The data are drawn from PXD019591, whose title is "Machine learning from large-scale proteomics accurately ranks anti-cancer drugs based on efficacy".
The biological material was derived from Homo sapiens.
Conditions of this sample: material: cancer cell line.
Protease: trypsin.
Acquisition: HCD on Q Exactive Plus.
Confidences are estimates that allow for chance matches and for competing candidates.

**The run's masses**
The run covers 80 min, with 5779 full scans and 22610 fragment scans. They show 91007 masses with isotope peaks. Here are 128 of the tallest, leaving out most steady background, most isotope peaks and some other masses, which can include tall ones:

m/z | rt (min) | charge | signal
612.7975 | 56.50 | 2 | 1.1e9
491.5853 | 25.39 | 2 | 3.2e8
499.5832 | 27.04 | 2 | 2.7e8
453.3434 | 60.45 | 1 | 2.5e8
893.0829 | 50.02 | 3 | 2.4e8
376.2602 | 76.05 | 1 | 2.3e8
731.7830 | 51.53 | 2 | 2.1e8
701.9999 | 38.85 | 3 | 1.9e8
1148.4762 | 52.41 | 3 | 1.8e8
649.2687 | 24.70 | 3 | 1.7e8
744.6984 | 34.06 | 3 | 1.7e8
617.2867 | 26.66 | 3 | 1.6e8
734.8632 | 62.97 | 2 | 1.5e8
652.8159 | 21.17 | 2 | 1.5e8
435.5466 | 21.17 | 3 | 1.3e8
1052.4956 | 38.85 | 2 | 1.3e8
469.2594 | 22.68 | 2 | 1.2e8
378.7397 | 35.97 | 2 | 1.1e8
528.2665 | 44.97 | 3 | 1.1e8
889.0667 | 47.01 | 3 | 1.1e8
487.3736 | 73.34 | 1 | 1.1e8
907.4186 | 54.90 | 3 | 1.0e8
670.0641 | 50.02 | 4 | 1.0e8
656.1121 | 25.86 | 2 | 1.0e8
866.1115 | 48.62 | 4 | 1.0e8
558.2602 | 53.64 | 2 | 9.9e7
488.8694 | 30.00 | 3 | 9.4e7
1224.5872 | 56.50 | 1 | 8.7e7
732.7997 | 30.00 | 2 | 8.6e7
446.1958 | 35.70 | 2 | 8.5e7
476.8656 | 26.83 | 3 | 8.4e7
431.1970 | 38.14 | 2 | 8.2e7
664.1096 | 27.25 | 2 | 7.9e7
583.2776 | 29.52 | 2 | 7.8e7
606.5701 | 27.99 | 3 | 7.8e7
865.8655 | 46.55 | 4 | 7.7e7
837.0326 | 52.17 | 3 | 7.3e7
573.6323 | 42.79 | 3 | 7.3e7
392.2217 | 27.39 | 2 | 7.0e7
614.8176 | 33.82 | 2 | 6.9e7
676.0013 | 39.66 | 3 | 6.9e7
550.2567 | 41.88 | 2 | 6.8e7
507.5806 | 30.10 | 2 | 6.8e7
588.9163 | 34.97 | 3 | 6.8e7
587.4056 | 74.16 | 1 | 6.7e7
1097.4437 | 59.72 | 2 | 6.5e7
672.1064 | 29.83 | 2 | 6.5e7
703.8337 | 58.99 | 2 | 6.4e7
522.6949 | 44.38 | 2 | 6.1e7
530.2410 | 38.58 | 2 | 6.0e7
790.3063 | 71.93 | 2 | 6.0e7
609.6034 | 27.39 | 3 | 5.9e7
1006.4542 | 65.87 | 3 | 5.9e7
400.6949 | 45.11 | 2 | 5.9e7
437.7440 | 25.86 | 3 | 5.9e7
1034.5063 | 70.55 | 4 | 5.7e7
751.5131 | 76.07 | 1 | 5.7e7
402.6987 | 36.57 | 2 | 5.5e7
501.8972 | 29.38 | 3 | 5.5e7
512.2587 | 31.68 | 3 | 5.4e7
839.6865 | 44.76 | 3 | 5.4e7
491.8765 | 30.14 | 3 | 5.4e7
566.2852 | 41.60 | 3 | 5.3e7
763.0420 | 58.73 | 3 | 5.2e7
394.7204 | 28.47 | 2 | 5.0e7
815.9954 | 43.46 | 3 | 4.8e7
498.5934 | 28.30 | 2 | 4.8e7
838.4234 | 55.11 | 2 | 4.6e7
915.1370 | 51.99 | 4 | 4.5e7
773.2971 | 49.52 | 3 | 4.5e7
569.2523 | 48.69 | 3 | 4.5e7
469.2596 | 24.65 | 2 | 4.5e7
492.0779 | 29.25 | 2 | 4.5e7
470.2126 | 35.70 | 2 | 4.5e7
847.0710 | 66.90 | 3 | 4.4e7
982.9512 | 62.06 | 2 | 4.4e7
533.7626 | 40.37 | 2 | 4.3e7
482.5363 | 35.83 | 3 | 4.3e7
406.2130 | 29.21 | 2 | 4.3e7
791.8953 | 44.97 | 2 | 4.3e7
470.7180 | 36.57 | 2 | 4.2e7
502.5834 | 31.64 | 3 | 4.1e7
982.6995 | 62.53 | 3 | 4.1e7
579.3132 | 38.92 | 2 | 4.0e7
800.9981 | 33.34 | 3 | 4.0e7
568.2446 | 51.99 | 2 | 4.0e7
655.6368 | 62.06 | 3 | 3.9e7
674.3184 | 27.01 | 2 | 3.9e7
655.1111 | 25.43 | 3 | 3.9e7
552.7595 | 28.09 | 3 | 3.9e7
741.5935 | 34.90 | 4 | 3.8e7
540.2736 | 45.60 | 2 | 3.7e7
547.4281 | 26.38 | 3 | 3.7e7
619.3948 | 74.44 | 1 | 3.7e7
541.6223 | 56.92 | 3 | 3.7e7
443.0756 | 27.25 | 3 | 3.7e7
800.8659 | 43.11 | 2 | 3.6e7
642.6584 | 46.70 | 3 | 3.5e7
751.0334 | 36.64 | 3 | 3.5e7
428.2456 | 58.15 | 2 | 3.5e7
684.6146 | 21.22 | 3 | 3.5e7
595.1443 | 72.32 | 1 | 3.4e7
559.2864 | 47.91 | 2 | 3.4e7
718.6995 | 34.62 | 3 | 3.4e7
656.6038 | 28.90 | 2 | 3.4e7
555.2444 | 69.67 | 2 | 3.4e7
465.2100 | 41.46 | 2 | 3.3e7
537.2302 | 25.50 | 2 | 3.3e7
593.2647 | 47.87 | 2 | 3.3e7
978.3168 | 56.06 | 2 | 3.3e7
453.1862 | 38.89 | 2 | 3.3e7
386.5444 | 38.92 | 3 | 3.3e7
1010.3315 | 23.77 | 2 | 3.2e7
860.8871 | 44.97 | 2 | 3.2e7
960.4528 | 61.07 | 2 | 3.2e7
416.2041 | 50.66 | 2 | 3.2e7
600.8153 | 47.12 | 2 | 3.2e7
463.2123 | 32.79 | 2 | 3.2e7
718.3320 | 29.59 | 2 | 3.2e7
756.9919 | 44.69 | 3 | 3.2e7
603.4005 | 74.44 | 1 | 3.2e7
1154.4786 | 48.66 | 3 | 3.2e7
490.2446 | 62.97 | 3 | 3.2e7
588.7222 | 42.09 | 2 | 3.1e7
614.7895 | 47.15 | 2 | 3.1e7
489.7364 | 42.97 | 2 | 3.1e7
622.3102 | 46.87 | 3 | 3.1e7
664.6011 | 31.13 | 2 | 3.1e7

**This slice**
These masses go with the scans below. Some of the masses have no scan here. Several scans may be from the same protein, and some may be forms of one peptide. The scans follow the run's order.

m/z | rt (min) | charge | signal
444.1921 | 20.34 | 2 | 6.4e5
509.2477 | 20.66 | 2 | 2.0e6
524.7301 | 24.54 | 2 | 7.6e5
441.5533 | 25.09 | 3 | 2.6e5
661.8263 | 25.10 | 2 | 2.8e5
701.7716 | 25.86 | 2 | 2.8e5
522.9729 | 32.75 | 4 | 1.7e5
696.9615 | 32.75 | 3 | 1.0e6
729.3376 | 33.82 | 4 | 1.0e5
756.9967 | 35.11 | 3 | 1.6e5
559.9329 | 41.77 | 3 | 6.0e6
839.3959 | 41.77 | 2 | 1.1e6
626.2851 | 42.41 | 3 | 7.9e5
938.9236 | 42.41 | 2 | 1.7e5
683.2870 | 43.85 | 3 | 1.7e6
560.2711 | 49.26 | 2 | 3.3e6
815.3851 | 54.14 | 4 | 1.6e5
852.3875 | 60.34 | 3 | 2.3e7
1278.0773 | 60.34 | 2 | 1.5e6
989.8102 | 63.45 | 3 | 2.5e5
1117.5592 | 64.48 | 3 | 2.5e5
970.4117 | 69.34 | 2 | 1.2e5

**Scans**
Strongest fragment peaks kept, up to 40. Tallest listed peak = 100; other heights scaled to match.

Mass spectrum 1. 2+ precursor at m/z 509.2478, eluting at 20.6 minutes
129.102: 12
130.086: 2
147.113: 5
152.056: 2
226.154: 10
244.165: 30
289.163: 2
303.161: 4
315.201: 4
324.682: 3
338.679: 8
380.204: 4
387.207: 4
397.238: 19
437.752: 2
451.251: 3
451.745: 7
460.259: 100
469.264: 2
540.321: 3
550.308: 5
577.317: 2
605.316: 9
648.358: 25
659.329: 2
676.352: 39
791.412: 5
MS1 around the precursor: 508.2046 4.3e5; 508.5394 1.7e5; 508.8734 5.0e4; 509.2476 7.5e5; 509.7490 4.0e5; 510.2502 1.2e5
Sequence: unassigned

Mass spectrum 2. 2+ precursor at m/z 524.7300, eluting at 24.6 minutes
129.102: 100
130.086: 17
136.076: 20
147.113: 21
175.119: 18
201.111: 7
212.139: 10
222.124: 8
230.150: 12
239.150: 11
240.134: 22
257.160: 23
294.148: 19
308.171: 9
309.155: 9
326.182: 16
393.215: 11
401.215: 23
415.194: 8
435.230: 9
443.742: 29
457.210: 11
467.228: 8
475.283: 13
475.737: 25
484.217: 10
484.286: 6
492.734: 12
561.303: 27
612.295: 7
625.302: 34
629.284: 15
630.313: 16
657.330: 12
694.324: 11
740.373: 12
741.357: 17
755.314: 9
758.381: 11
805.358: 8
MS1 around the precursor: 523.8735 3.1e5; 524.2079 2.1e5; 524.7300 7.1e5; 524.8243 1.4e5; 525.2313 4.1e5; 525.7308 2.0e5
Sequence: KQS(+79.97)PAYM(+15.99)K
ID confidence: high
Peak identities:
129.102: 100 y1-18
130.086: 17 y1-17
136.076: 20 imm Y
147.113: 21 y1
175.119: 18 unknown
201.111: 7 unknown
212.139: 10 unknown
222.124: 8 unknown
230.150: 12 y2-64
239.150: 11 b2-18
240.134: 22 b2-17
257.160: 23 b2
294.148: 19 y2
308.171: 9 unknown
309.155: 9 unknown
326.182: 16 b3-98
393.215: 11 y3-64
401.215: 23 unknown
415.194: 8 unknown
435.230: 9 unknown
443.742: 29 unknown
457.210: 11 y3
467.228: 8 unknown
475.283: 13 unknown
475.737: 25 parent-98^2
484.217: 10 unknown
484.286: 6 unknown
492.734: 12 parent-64^2
561.303: 27 y5-64
612.295: 7 unknown
625.302: 34 y5
629.284: 15 unknown
630.313: 16 unknown
657.330: 12 b6-98
694.324: 11 y6-98
740.373: 12 unknown
741.357: 17 unknown
755.314: 9 b6
758.381: 11 unknown
805.358: 8 unknown

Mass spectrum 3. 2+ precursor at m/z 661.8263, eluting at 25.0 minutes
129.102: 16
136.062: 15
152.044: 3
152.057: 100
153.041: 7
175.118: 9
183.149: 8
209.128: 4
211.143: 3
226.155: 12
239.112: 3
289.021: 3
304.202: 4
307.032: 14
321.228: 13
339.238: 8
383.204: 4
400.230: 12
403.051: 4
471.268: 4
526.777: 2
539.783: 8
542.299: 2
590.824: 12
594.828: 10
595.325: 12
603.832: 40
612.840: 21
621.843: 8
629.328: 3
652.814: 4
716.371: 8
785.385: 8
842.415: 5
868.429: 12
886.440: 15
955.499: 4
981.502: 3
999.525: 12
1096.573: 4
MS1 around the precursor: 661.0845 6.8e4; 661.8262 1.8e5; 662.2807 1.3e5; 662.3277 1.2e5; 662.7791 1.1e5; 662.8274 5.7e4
Sequence: KPLT(+79.97)SSSAAPQR
ID confidence: fairly high
Peak identities:
129.102: 16 unknown
136.062: 15 unknown
152.044: 3 unknown
152.057: 100 unknown
153.041: 7 unknown
175.118: 9 y1
183.149: 8 unknown
209.128: 4 b2-17
211.143: 3 unknown
226.155: 12 b2
239.112: 3 unknown
289.021: 3 unknown
304.202: 4 unknown
307.032: 14 unknown
321.228: 13 b3-18
339.238: 8 b3
383.204: 4 y3-17
400.230: 12 y3
403.051: 4 unknown
471.268: 4 y4
526.777: 2 unknown
539.783: 8 unknown
542.299: 2 y5
590.824: 12 unknown
594.828: 10 unknown
595.325: 12 unknown
603.832: 40 unknown
612.840: 21 parent-98^2
621.843: 8 unknown
629.328: 3 y6
652.814: 4 parent-18^2
716.371: 8 y7
785.385: 8 y8-18
842.415: 5 unknown
868.429: 12 unknown
886.440: 15 y9-98
955.499: 4 unknown
981.502: 3 unknown
999.525: 12 y10-98
1096.573: 4 y11-98

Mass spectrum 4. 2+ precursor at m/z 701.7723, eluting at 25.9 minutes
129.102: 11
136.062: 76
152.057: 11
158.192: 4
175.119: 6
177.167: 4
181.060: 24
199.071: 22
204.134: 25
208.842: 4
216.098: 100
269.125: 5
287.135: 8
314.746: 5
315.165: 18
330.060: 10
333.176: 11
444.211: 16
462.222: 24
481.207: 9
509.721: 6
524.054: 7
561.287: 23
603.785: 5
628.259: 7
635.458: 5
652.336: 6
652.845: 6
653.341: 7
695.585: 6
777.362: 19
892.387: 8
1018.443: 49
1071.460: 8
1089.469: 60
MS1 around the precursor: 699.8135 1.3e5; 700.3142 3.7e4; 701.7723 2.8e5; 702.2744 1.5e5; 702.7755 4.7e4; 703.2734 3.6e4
Sequence: SQAGS(+79.97)DTDVEEGK
ID confidence: high
Peak identities:
129.102: 11 y1-18
136.062: 76 unknown
152.057: 11 unknown
158.192: 4 unknown
175.119: 6 unknown
177.167: 4 unknown
181.060: 24 unknown
199.071: 22 b2-17
204.134: 25 y2
208.842: 4 unknown
216.098: 100 b2
269.125: 5 b3-18
287.135: 8 b3
314.746: 5 unknown
315.165: 18 y3-18
330.060: 10 unknown
333.176: 11 y3
444.211: 16 y4-18
462.222: 24 y4
481.207: 9 y9-98^2
509.721: 6 y10-98^2
524.054: 7 unknown
561.287: 23 y5
603.785: 5 unknown
628.259: 7 unknown
635.458: 5 unknown
652.336: 6 unknown
652.845: 6 unknown
653.341: 7 unknown
695.585: 6 unknown
777.362: 19 y7
892.387: 8 y8
1018.443: 49 unknown
1071.460: 8 unknown
1089.469: 60 y11-98

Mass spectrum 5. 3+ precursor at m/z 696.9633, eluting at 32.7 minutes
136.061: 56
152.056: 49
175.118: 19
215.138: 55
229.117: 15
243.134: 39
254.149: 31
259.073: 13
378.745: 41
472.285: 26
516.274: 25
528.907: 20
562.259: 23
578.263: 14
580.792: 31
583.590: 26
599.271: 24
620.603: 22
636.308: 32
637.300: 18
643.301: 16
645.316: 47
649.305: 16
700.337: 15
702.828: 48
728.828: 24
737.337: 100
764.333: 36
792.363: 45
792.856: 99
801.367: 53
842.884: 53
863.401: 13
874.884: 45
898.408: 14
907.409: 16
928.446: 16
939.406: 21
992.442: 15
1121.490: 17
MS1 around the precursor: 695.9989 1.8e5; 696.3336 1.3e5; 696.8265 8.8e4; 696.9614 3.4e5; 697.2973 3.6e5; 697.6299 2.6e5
Sequence: LEM(+15.99)QS(+79.97)DEEC(+57.02)DRKPLSR
ID confidence: high
Peak identities:
136.061: 56 unknown
152.056: 49 unknown
175.118: 19 y1
215.138: 55 a2
229.117: 15 unknown
243.134: 39 b2
254.149: 31 unknown
259.073: 13 unknown
378.745: 41 y6^2
472.285: 26 y4
516.274: 25 y8^2
528.907: 20 unknown
562.259: 23 unknown
578.263: 14 unknown
580.792: 31 y9^2
583.590: 26 unknown
599.271: 24 unknown
620.603: 22 unknown
636.308: 32 y10-18^2
637.300: 18 unknown
643.301: 16 unknown
645.316: 47 y10^2
649.305: 16 unknown
700.337: 15 unknown
702.828: 48 y11^2
728.828: 24 unknown
737.337: 100 y12-98^2
764.333: 36 unknown
792.363: 45 unknown
792.856: 99 unknown
801.367: 53 y13-98^2
842.884: 53 unknown
863.401: 13 unknown
874.884: 45 y14-98^2
898.408: 14 unknown
907.409: 16 unknown
928.446: 16 unknown
939.406: 21 y15-98^2
992.442: 15 unknown
1121.490: 17 unknown

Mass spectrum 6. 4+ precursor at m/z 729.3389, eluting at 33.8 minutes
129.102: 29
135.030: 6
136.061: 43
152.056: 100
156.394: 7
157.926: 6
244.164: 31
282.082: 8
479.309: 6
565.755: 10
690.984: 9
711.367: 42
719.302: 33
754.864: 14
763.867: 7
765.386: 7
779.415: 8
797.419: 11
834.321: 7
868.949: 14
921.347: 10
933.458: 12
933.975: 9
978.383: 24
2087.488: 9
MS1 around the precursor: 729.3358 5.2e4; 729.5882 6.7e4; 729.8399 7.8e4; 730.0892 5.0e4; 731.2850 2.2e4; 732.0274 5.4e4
Sequence: VTQQEKT(+79.97)PPPRPSPLEAGSDGC(+57.02)EEPK
ID confidence: low
Close rivals: VTQQEKTPPPRPS(+79.97)PLEAGSDGC(+57.02)EEPK - very low; VT(+79.97)QQEKTPPPRPSPLEAGSDGC(+57.02)EEPK - very low
Peak identities under the best match:
129.102: 29 y1-18
135.030: 6 unknown
136.061: 43 unknown
152.056: 100 unknown
156.394: 7 unknown
157.926: 6 unknown
244.164: 31 y2
282.082: 8 unknown
479.309: 6 unknown
565.755: 10 unknown
690.984: 9 unknown
711.367: 42 unknown
719.302: 33 y6
754.864: 14 b13-18^2
763.867: 7 b13^2
765.386: 7 unknown
779.415: 8 unknown
797.419: 11 b7-98
834.321: 7 y7
868.949: 14 b15^2
921.347: 10 y8
933.458: 12 b16^2
933.975: 9 unknown
978.383: 24 y9
2087.488: 9 unknown

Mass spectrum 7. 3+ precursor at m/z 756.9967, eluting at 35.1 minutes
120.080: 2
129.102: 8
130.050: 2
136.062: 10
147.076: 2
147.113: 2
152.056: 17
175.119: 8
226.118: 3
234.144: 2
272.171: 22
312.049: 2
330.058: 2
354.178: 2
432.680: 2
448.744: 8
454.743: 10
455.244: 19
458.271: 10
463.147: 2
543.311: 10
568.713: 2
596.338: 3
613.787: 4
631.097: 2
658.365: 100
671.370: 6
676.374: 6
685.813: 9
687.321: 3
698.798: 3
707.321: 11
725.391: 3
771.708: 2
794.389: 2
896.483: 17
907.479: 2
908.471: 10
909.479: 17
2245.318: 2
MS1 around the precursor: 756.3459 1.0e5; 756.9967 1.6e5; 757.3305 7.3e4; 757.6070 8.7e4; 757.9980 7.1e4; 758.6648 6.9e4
Sequence: EGFRQS(+79.97)PDC(+57.02)SQPQGAPAVEK selected as M+1
ID confidence: medium
Close rivals: EGFRQSPDC(+57.02)S(+79.97)QPQGAPAVEK selected as M+1 - very low
Peak identities under the best match:
120.080: 2 imm F
129.102: 8 y1-18
130.050: 2 unknown
136.062: 10 unknown
147.076: 2 unknown
147.113: 2 y1
152.056: 17 unknown
175.119: 8 unknown
226.118: 3 unknown
234.144: 2 unknown
272.171: 22 unknown
312.049: 2 unknown
330.058: 2 unknown
354.178: 2 unknown
432.680: 2 unknown
448.744: 8 y9^2
454.743: 10 unknown
455.244: 19 unknown
458.271: 10 unknown
463.147: 2 unknown
543.311: 10 y5
568.713: 2 unknown
596.338: 3 y6-18
613.787: 4 unknown
631.097: 2 unknown
658.365: 100 unknown
671.370: 6 y7
676.374: 6 unknown
685.813: 9 unknown
687.321: 3 b6-98
698.798: 3 unknown
707.321: 11 unknown
725.391: 3 unknown
771.708: 2 unknown
794.389: 2 unknown
896.483: 17 y9
907.479: 2 unknown
908.471: 10 unknown
909.479: 17 unknown
2245.318: 2 unknown

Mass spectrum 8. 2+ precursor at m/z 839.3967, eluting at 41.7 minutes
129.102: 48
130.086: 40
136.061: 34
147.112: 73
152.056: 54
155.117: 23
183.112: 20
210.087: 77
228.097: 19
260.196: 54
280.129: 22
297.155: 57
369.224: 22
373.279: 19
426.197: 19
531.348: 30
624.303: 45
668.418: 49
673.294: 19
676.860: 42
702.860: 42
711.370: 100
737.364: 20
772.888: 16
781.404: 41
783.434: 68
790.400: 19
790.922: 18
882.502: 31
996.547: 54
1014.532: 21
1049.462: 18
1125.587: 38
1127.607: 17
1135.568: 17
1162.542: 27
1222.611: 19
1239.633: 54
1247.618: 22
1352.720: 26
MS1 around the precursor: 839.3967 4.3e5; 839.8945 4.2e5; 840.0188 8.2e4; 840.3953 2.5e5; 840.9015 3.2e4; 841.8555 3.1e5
Sequence: ASS(+79.97)LNENVDHSALLK
ID confidence: fairly high
Close rivals: AS(+79.97)SLNENVDHSALLK - very low
Peak identities under the best match:
129.102: 48 y1-18
130.086: 40 y1-17
136.061: 34 unknown
147.112: 73 y1
152.056: 54 unknown
155.117: 23 unknown
183.112: 20 unknown
210.087: 77 unknown
228.097: 19 b3-98
260.196: 54 y2
280.129: 22 unknown
297.155: 57 unknown
369.224: 22 unknown
373.279: 19 y3
426.197: 19 unknown
531.348: 30 y5
624.303: 45 unknown
668.418: 49 unknown
673.294: 19 unknown
676.860: 42 y12^2
702.860: 42 unknown
711.370: 100 y13-98^2
737.364: 20 unknown
772.888: 16 unknown
781.404: 41 unknown
783.434: 68 y7
790.400: 19 parent-98^2
790.922: 18 unknown
882.502: 31 y8
996.547: 54 y9
1014.532: 21 unknown
1049.462: 18 b10-98
1125.587: 38 y10
1127.607: 17 unknown
1135.568: 17 unknown
1162.542: 27 unknown
1222.611: 19 y11-17
1239.633: 54 y11
1247.618: 22 unknown
1352.720: 26 y12

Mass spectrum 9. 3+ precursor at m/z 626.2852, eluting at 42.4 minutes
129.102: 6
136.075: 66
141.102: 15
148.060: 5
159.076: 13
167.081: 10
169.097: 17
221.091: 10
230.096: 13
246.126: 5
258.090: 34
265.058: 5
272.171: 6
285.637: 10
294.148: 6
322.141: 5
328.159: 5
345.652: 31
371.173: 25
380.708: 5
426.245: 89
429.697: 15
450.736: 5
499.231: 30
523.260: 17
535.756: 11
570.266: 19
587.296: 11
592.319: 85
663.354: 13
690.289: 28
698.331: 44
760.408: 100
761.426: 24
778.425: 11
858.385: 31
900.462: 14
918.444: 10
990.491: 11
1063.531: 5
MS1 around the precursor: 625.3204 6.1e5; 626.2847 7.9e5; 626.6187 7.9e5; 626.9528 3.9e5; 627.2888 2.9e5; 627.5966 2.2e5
Sequence: PC(+57.02)IQAQYGTPAPS(+79.97)PGPR
ID confidence: high
Peak identities:
129.102: 6 unknown
136.075: 66 imm Y
141.102: 15 internal-PA-28
148.060: 5 unknown
159.076: 13 internal-GT
167.081: 10 unknown
169.097: 17 internal-PA
221.091: 10 internal-YG
230.096: 13 a2
246.126: 5 unknown
258.090: 34 b2
265.058: 5 internal-PS(+79.97)
272.171: 6 y2
285.637: 10 unknown
294.148: 6 unknown
322.141: 5 internal-YGT
328.159: 5 internal-QAQ
345.652: 31 y6^2
371.173: 25 b3
380.708: 5 y8-98^2
426.245: 89 y4
429.697: 15 y8^2
450.736: 5 unknown
499.231: 30 b4
523.260: 17 unknown
535.756: 11 unknown
570.266: 19 b5
587.296: 11 unknown
592.319: 85 y6-98
663.354: 13 y7-98
690.289: 28 y6
698.331: 44 b6
760.408: 100 y8-98
761.426: 24 unknown
778.425: 11 unknown
858.385: 31 y8
900.462: 14 unknown
918.444: 10 unknown
990.491: 11 unknown
1063.531: 5 unknown

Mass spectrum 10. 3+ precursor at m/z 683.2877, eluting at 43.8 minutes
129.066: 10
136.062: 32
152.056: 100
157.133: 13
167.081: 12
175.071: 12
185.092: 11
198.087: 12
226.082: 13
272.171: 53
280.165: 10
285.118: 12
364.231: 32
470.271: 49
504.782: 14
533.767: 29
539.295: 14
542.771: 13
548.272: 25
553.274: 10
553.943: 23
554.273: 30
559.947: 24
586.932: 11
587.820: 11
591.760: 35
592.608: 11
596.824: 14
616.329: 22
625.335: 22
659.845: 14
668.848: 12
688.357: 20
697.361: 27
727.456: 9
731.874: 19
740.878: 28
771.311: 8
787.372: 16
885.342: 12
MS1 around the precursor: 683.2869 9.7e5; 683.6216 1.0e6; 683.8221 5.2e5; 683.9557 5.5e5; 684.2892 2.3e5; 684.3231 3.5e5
Sequence: SSS(+79.97)QSGSGPSS(+79.97)PDSVLRPR
ID confidence: medium
Close rivals: S(+79.97)SSQSGSGPSS(+79.97)PDSVLRPR - very low; SS(+79.97)SQSGSGPSS(+79.97)PDSVLRPR - very low
Peak identities under the best match:
129.066: 10 unknown
136.062: 32 unknown
152.056: 100 unknown
157.133: 13 unknown
167.081: 12 unknown
175.071: 12 b2
185.092: 11 unknown
198.087: 12 unknown
226.082: 13 unknown
272.171: 53 y2
280.165: 10 unknown
285.118: 12 unknown
364.231: 32 y6^2
470.271: 49 y8^2
504.782: 14 y9-98^2
533.767: 29 unknown
539.295: 14 unknown
542.771: 13 unknown
548.272: 25 unknown
553.274: 10 unknown
553.943: 23 unknown
554.273: 30 unknown
559.947: 24 unknown
586.932: 11 unknown
587.820: 11 unknown
591.760: 35 unknown
592.608: 11 unknown
596.824: 14 y11-98^2
616.329: 22 unknown
625.335: 22 y12-98^2
659.845: 14 unknown
668.848: 12 y13-98^2
688.357: 20 unknown
697.361: 27 y14-98^2
727.456: 9 y6
731.874: 19 unknown
740.878: 28 y15-98^2
771.311: 8 unknown
787.372: 16 unknown
885.342: 12 unknown

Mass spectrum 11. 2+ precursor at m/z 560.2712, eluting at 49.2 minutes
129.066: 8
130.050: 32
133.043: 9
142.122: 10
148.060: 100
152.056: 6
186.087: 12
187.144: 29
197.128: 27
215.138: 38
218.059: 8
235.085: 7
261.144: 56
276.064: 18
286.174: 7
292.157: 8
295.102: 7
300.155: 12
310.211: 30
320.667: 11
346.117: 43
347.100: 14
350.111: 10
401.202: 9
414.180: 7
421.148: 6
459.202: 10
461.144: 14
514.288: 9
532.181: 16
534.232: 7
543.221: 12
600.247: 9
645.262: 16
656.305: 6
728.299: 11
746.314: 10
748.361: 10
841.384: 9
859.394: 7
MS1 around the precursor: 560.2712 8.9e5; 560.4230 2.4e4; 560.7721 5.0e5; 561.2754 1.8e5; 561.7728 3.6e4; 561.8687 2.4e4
Sequence: EIFLY(+79.97)ILE
ID confidence: low
Peak identities:
129.066: 8 unknown
130.050: 32 y1-18
133.043: 9 unknown
142.122: 10 unknown
148.060: 100 y1
152.056: 6 unknown
186.087: 12 unknown
187.144: 29 unknown
197.128: 27 unknown
215.138: 38 a2
218.059: 8 unknown
235.085: 7 unknown
261.144: 56 y2
276.064: 18 unknown
286.174: 7 unknown
292.157: 8 unknown
295.102: 7 unknown
300.155: 12 unknown
310.211: 30 unknown
320.667: 11 unknown
346.117: 43 unknown
347.100: 14 unknown
350.111: 10 unknown
401.202: 9 unknown
414.180: 7 unknown
421.148: 6 unknown
459.202: 10 unknown
461.144: 14 unknown
514.288: 9 unknown
532.181: 16 unknown
534.232: 7 unknown
543.221: 12 unknown
600.247: 9 unknown
645.262: 16 unknown
656.305: 6 unknown
728.299: 11 b5-18
746.314: 10 b5
748.361: 10 unknown
841.384: 9 b6-18
859.394: 7 b6

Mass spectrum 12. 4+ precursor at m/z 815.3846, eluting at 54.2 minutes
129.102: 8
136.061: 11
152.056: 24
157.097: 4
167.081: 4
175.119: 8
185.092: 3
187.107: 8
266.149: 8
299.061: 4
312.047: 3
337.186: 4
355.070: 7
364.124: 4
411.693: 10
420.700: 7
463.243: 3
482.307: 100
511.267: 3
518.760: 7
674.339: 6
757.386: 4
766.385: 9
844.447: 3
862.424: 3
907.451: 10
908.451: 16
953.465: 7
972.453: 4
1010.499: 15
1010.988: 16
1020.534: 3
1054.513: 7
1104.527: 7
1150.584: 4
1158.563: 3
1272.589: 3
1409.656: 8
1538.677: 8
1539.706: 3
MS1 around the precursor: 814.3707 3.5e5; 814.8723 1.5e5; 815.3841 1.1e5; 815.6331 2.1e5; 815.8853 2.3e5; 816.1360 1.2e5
Sequence: S(+79.97)PVKPM(+15.99)DSITSPSIAELHNSVTNC(+57.02)DPPLR
ID confidence: fairly high
Peak identities:
129.102: 8 unknown
136.061: 11 unknown
152.056: 24 unknown
157.097: 4 internal-SP-28
167.081: 4 b2-98
175.119: 8 y1
185.092: 3 internal-SP
187.107: 8 internal-SV
266.149: 8 b3-98
299.061: 4 unknown
312.047: 3 unknown
337.186: 4 unknown
355.070: 7 unknown
364.124: 4 b3
411.693: 10 unknown
420.700: 7 b8-98^2
463.243: 3 unknown
482.307: 100 y4
511.267: 3 unknown
518.760: 7 unknown
674.339: 6 unknown
757.386: 4 unknown
766.385: 9 unknown
844.447: 3 unknown
862.424: 3 unknown
907.451: 10 unknown
908.451: 16 unknown
953.465: 7 b9-98
972.453: 4 y8
1010.499: 15 y18^2
1010.988: 16 unknown
1020.534: 3 unknown
1054.513: 7 b10-98
1104.527: 7 y20^2
1150.584: 4 unknown
1158.563: 3 y10
1272.589: 3 y11
1409.656: 8 y12
1538.677: 8 unknown
1539.706: 3 unknown

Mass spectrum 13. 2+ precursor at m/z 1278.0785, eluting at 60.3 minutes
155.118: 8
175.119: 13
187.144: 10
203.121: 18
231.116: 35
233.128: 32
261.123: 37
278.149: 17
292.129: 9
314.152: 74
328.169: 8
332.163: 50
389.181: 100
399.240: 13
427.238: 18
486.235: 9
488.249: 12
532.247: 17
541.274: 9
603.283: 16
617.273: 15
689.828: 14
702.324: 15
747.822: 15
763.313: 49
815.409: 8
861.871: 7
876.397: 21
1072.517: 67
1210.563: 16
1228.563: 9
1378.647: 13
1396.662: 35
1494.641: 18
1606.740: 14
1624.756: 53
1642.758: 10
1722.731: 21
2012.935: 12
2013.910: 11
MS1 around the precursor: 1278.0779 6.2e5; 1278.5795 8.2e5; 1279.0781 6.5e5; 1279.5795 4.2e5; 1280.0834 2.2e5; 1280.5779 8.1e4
Sequence: VMTIPYQPMPASS(+79.97)PVIC(+57.02)AGGQDR
ID confidence: fairly high
Close rivals: VMTIPYQPMPAS(+79.97)SPVIC(+57.02)AGGQDR - very low
Peak identities under the best match:
155.118: 8 unknown
175.119: 13 y1
187.144: 10 unknown
203.121: 18 a2
231.116: 35 b2
233.128: 32 internal-PY-28
261.123: 37 internal-PY
278.149: 17 unknown
292.129: 9 internal-YQ
314.152: 74 b3-18
328.169: 8 unknown
332.163: 50 b3
389.181: 100 internal-PYQ
399.240: 13 unknown
427.238: 18 b4-18
486.235: 9 internal-PYQP
488.249: 12 unknown
532.247: 17 y5
541.274: 9 unknown
603.283: 16 y6
617.273: 15 internal-PYQPM
689.828: 14 unknown
702.324: 15 unknown
747.822: 15 y14^2
763.313: 49 y7
815.409: 8 b7-18
861.871: 7 y16^2
876.397: 21 y8
1072.517: 67 y10
1210.563: 16 unknown
1228.563: 9 unknown
1378.647: 13 unknown
1396.662: 35 y14-98
1494.641: 18 y14
1606.740: 14 unknown
1624.756: 53 y16-98
1642.758: 10 unknown
1722.731: 21 y16
2012.935: 12 y19-98
2013.910: 11 unknown

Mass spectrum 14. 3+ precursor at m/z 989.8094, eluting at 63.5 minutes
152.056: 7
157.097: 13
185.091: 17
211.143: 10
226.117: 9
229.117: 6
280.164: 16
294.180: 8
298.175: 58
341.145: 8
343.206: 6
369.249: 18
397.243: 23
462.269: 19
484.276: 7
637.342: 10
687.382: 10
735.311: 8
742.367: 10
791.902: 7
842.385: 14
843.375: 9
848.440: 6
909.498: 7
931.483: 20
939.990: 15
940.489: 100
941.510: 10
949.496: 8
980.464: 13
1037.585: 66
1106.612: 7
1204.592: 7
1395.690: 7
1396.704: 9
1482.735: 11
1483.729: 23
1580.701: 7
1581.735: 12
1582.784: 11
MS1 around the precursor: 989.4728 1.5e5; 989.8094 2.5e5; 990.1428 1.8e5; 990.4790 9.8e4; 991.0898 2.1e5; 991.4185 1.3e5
Sequence: unknown

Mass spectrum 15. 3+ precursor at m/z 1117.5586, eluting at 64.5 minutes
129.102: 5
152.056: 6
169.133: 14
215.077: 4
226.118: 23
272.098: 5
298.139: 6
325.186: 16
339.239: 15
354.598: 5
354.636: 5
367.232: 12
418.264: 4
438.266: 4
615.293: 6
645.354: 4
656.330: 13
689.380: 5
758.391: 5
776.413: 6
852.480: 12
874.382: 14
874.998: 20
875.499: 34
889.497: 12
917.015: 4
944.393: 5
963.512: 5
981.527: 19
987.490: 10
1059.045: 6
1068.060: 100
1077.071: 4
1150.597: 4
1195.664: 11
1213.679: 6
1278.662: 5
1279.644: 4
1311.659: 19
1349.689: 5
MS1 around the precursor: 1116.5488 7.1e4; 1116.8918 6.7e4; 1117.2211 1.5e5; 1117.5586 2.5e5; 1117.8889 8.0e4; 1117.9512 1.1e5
Sequence: LGPVPSSTIEPAEAQSASSDLPQVLSTS(+79.97)TGLTK selected as M+2
ID confidence: low
Close rivals: LGPVPSSTIEPAEAQSASSDLPQVLST(+79.97)STGLTK selected as M+2 - very low; LGPVPSSTIEPAEAQSASSDLPQVLSTST(+79.97)GLTK selected as M+2 - very low
Peak identities under the best match:
129.102: 5 y1-18
152.056: 6 unknown
169.133: 14 unknown
215.077: 4 unknown
226.118: 23 unknown
272.098: 5 unknown
298.139: 6 internal-EPA
325.186: 16 internal-PQV
339.239: 15 a4
354.598: 5 unknown
354.636: 5 unknown
367.232: 12 b4
418.264: 4 y4
438.266: 4 unknown
615.293: 6 internal-PSSTIE
645.354: 4 unknown
656.330: 13 y12^2
689.380: 5 y7-98
758.391: 5 unknown
776.413: 6 y8-98
852.480: 12 b9
874.382: 14 y8
874.998: 20 unknown
875.499: 34 unknown
889.497: 12 y9-98
917.015: 4 unknown
944.393: 5 unknown
963.512: 5 b10-18
981.527: 19 b10
987.490: 10 y9
1059.045: 6 unknown
1068.060: 100 unknown
1077.071: 4 unknown
1150.597: 4 unknown
1195.664: 11 unknown
1213.679: 6 y12-98
1278.662: 5 b13
1279.644: 4 unknown
1311.659: 19 y12
1349.689: 5 b14

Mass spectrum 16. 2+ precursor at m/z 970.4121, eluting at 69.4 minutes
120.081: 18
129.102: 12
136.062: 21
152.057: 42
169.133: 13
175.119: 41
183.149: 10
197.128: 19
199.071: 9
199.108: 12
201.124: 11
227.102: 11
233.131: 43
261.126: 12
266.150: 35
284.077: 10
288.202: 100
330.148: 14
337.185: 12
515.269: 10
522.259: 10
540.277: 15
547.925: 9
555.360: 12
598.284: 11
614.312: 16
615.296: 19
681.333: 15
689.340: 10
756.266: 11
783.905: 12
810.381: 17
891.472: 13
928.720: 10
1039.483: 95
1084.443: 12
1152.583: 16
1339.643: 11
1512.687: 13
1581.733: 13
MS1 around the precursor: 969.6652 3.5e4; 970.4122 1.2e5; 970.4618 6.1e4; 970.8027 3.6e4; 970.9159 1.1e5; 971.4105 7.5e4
Sequence: M(+15.99)LS(+79.97)SSDAITQEFMDLR
ID confidence: fairly high
Peak identities:
120.081: 18 imm F
129.102: 12 unknown
136.062: 21 unknown
152.057: 42 unknown
169.133: 13 unknown
175.119: 41 y1
183.149: 10 unknown
197.128: 19 b2-64
199.071: 9 unknown
199.108: 12 unknown
201.124: 11 unknown
227.102: 11 unknown
233.131: 43 a2
261.126: 12 b2
266.150: 35 unknown
284.077: 10 unknown
288.202: 100 y2
330.148: 14 b3-98
337.185: 12 unknown
515.269: 10 unknown
522.259: 10 unknown
540.277: 15 unknown
547.925: 9 unknown
555.360: 12 unknown
598.284: 11 unknown
614.312: 16 unknown
615.296: 19 unknown
681.333: 15 y5
689.340: 10 unknown
756.266: 11 unknown
783.905: 12 unknown
810.381: 17 y6
891.472: 13 unknown
928.720: 10 unknown
1039.483: 95 y8
1084.443: 12 unknown
1152.583: 16 y9
1339.643: 11 unknown
1512.687: 13 y13
1581.733: 13 y14-98

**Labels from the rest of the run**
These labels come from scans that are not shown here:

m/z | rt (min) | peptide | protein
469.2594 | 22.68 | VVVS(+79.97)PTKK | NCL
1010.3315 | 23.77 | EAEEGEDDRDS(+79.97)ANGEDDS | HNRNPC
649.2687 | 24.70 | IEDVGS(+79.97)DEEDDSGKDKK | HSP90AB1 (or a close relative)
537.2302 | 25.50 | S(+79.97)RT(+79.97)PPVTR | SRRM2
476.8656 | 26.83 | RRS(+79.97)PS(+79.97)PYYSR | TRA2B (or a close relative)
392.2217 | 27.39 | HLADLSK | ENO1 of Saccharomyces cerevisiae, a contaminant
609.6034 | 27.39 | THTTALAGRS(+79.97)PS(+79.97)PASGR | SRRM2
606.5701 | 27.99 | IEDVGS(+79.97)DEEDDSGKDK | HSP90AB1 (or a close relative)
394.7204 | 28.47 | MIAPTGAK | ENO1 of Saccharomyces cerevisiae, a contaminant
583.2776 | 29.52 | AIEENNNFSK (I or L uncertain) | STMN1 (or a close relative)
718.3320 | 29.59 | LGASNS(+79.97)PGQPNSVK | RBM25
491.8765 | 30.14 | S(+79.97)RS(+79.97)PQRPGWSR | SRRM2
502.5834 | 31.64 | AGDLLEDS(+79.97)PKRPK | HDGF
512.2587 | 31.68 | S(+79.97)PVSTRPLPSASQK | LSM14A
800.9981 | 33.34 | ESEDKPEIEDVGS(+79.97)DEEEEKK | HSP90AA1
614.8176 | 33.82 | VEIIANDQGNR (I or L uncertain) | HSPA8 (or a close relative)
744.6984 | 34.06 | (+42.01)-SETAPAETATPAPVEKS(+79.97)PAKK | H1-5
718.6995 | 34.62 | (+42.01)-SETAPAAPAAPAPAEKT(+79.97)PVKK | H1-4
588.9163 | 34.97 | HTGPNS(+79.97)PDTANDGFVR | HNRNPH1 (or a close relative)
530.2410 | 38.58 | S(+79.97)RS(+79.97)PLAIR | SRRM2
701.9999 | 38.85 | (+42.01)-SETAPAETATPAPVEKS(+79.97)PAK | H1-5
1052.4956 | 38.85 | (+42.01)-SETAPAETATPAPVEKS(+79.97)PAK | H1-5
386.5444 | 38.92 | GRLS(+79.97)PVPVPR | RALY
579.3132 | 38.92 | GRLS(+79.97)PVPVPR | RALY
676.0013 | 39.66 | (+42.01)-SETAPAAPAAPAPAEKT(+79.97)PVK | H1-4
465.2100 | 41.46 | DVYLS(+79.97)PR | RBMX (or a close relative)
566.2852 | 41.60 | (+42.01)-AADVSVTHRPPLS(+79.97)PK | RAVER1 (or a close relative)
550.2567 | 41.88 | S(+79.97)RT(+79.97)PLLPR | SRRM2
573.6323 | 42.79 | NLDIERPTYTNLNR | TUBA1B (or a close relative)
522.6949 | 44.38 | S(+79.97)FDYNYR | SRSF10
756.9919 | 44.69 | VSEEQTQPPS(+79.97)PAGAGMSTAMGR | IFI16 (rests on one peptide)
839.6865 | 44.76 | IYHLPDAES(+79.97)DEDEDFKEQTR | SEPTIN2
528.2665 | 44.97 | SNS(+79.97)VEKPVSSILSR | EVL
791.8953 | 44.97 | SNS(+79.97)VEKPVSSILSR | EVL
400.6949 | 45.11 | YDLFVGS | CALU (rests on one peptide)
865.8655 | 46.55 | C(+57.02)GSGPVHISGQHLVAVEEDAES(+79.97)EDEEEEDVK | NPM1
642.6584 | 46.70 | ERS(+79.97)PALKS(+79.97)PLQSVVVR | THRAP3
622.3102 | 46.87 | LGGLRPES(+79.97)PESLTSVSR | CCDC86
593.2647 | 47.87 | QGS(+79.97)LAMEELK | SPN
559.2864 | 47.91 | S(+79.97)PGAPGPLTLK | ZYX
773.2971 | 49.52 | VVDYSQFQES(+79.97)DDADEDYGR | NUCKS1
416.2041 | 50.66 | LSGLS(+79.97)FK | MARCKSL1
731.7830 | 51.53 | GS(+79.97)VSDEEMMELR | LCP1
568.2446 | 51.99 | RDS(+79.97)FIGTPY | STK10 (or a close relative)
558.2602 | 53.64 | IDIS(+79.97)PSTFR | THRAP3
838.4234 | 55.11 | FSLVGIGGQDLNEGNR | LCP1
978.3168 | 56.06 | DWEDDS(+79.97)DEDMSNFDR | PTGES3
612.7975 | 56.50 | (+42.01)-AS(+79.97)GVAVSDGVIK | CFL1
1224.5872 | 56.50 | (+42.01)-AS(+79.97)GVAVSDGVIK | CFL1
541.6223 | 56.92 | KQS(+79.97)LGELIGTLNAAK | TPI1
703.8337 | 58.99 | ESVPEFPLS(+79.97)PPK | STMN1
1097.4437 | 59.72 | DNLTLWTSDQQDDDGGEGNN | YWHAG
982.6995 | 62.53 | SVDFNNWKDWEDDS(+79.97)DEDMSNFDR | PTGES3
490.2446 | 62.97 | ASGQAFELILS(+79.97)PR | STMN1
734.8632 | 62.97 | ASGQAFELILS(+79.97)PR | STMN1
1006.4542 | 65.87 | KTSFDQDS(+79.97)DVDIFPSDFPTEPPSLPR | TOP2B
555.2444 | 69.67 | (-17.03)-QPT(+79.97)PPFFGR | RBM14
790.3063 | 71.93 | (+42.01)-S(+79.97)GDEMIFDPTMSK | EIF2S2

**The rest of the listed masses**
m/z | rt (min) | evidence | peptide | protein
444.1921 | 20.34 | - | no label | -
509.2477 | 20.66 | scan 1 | no label | -
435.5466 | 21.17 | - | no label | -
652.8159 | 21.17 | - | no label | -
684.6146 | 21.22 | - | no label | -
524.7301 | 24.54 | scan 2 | KQS(+79.97)PAYM(+15.99)K | IKZF2
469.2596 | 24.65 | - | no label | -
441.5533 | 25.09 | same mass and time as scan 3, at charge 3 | KPLT(+79.97)SSSAAPQR | MAPRE1
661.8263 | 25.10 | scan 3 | KPLT(+79.97)SSSAAPQR | MAPRE1
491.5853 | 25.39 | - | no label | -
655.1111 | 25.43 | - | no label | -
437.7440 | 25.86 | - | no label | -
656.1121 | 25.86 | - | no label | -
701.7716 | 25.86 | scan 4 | SQAGS(+79.97)DTDVEEGK | MDC1
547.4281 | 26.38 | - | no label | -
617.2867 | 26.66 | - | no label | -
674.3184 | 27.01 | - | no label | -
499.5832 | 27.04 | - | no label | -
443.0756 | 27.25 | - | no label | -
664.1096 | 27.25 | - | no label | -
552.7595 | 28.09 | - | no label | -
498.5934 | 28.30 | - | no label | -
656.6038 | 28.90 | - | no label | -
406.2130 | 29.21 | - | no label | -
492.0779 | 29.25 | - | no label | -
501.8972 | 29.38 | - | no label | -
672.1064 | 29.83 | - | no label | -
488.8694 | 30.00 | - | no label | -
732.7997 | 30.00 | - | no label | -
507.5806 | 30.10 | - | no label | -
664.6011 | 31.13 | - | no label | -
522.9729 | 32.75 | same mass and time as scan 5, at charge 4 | LEM(+15.99)QS(+79.97)DEEC(+57.02)DRKPLSR | IKZF2
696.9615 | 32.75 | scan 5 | LEM(+15.99)QS(+79.97)DEEC(+57.02)DRKPLSR | IKZF2
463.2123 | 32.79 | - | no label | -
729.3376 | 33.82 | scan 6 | VTQQEKT(+79.97)PPPRPSPLEAGSDGC(+57.02)EEPK (site uncertain) | SPINDOC
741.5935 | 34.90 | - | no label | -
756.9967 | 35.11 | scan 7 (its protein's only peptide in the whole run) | EGFRQS(+79.97)PDC(+57.02)SQPQGAPAVEK selected as M+1 (site uncertain) | ZNF445 (rests on one peptide)
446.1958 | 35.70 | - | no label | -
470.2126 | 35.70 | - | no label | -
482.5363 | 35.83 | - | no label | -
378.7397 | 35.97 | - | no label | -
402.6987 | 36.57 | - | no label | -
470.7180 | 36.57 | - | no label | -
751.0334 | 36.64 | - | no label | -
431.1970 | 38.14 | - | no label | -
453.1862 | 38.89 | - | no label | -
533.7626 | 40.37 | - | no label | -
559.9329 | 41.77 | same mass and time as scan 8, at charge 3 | ASS(+79.97)LNENVDHSALLK (site uncertain) | PPP1R9B
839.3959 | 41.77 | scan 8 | ASS(+79.97)LNENVDHSALLK (site uncertain) | PPP1R9B
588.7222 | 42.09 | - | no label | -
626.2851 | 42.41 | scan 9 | PC(+57.02)IQAQYGTPAPS(+79.97)PGPR | NR4A1
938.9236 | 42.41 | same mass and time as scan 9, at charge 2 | PC(+57.02)IQAQYGTPAPS(+79.97)PGPR | NR4A1
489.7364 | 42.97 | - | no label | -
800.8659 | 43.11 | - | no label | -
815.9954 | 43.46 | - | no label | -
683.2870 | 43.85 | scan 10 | SSS(+79.97)QSGSGPSS(+79.97)PDSVLRPR (site uncertain) | LRCH4
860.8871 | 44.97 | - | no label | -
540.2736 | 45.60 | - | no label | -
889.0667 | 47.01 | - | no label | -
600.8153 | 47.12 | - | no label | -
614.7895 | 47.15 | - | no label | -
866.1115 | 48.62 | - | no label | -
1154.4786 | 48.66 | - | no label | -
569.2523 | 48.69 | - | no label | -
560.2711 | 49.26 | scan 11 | EIFLY(+79.97)ILE (only a guess) | ARFGEF1, if the peptide is right
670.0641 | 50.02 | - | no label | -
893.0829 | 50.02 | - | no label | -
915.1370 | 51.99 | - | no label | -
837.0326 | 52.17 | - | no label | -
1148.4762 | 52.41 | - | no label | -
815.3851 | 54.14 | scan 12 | S(+79.97)PVKPM(+15.99)DSITSPSIAELHNSVTNC(+57.02)DPPLR | ZEB2
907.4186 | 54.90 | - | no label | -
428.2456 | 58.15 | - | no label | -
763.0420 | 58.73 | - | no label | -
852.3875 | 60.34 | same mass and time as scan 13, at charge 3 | VMTIPYQPMPASS(+79.97)PVIC(+57.02)AGGQDR (site uncertain) | PCBP1
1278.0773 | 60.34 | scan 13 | VMTIPYQPMPASS(+79.97)PVIC(+57.02)AGGQDR (site uncertain) | PCBP1
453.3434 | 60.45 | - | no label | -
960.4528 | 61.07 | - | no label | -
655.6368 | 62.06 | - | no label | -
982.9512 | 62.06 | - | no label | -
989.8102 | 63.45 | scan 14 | no label | -
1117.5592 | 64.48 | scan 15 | LGPVPSSTIEPAEAQSASSDLPQVLSTS(+79.97)TGLTK selected as M+2 (site uncertain) | a variant or close relative of RBM26
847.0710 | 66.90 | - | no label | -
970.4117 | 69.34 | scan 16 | M(+15.99)LS(+79.97)SSDAITQEFMDLR | MACF1
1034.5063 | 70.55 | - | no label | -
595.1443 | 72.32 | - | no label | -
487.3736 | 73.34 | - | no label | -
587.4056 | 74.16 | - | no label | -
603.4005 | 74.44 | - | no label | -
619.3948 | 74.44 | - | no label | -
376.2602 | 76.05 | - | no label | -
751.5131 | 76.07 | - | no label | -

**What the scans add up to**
- Scans 2 and 5: 2 peptides of Zinc finger protein Helios (IKZF2, Q9UKS7). These scans cover residues 52-67 and 431-438 of its 526 residues.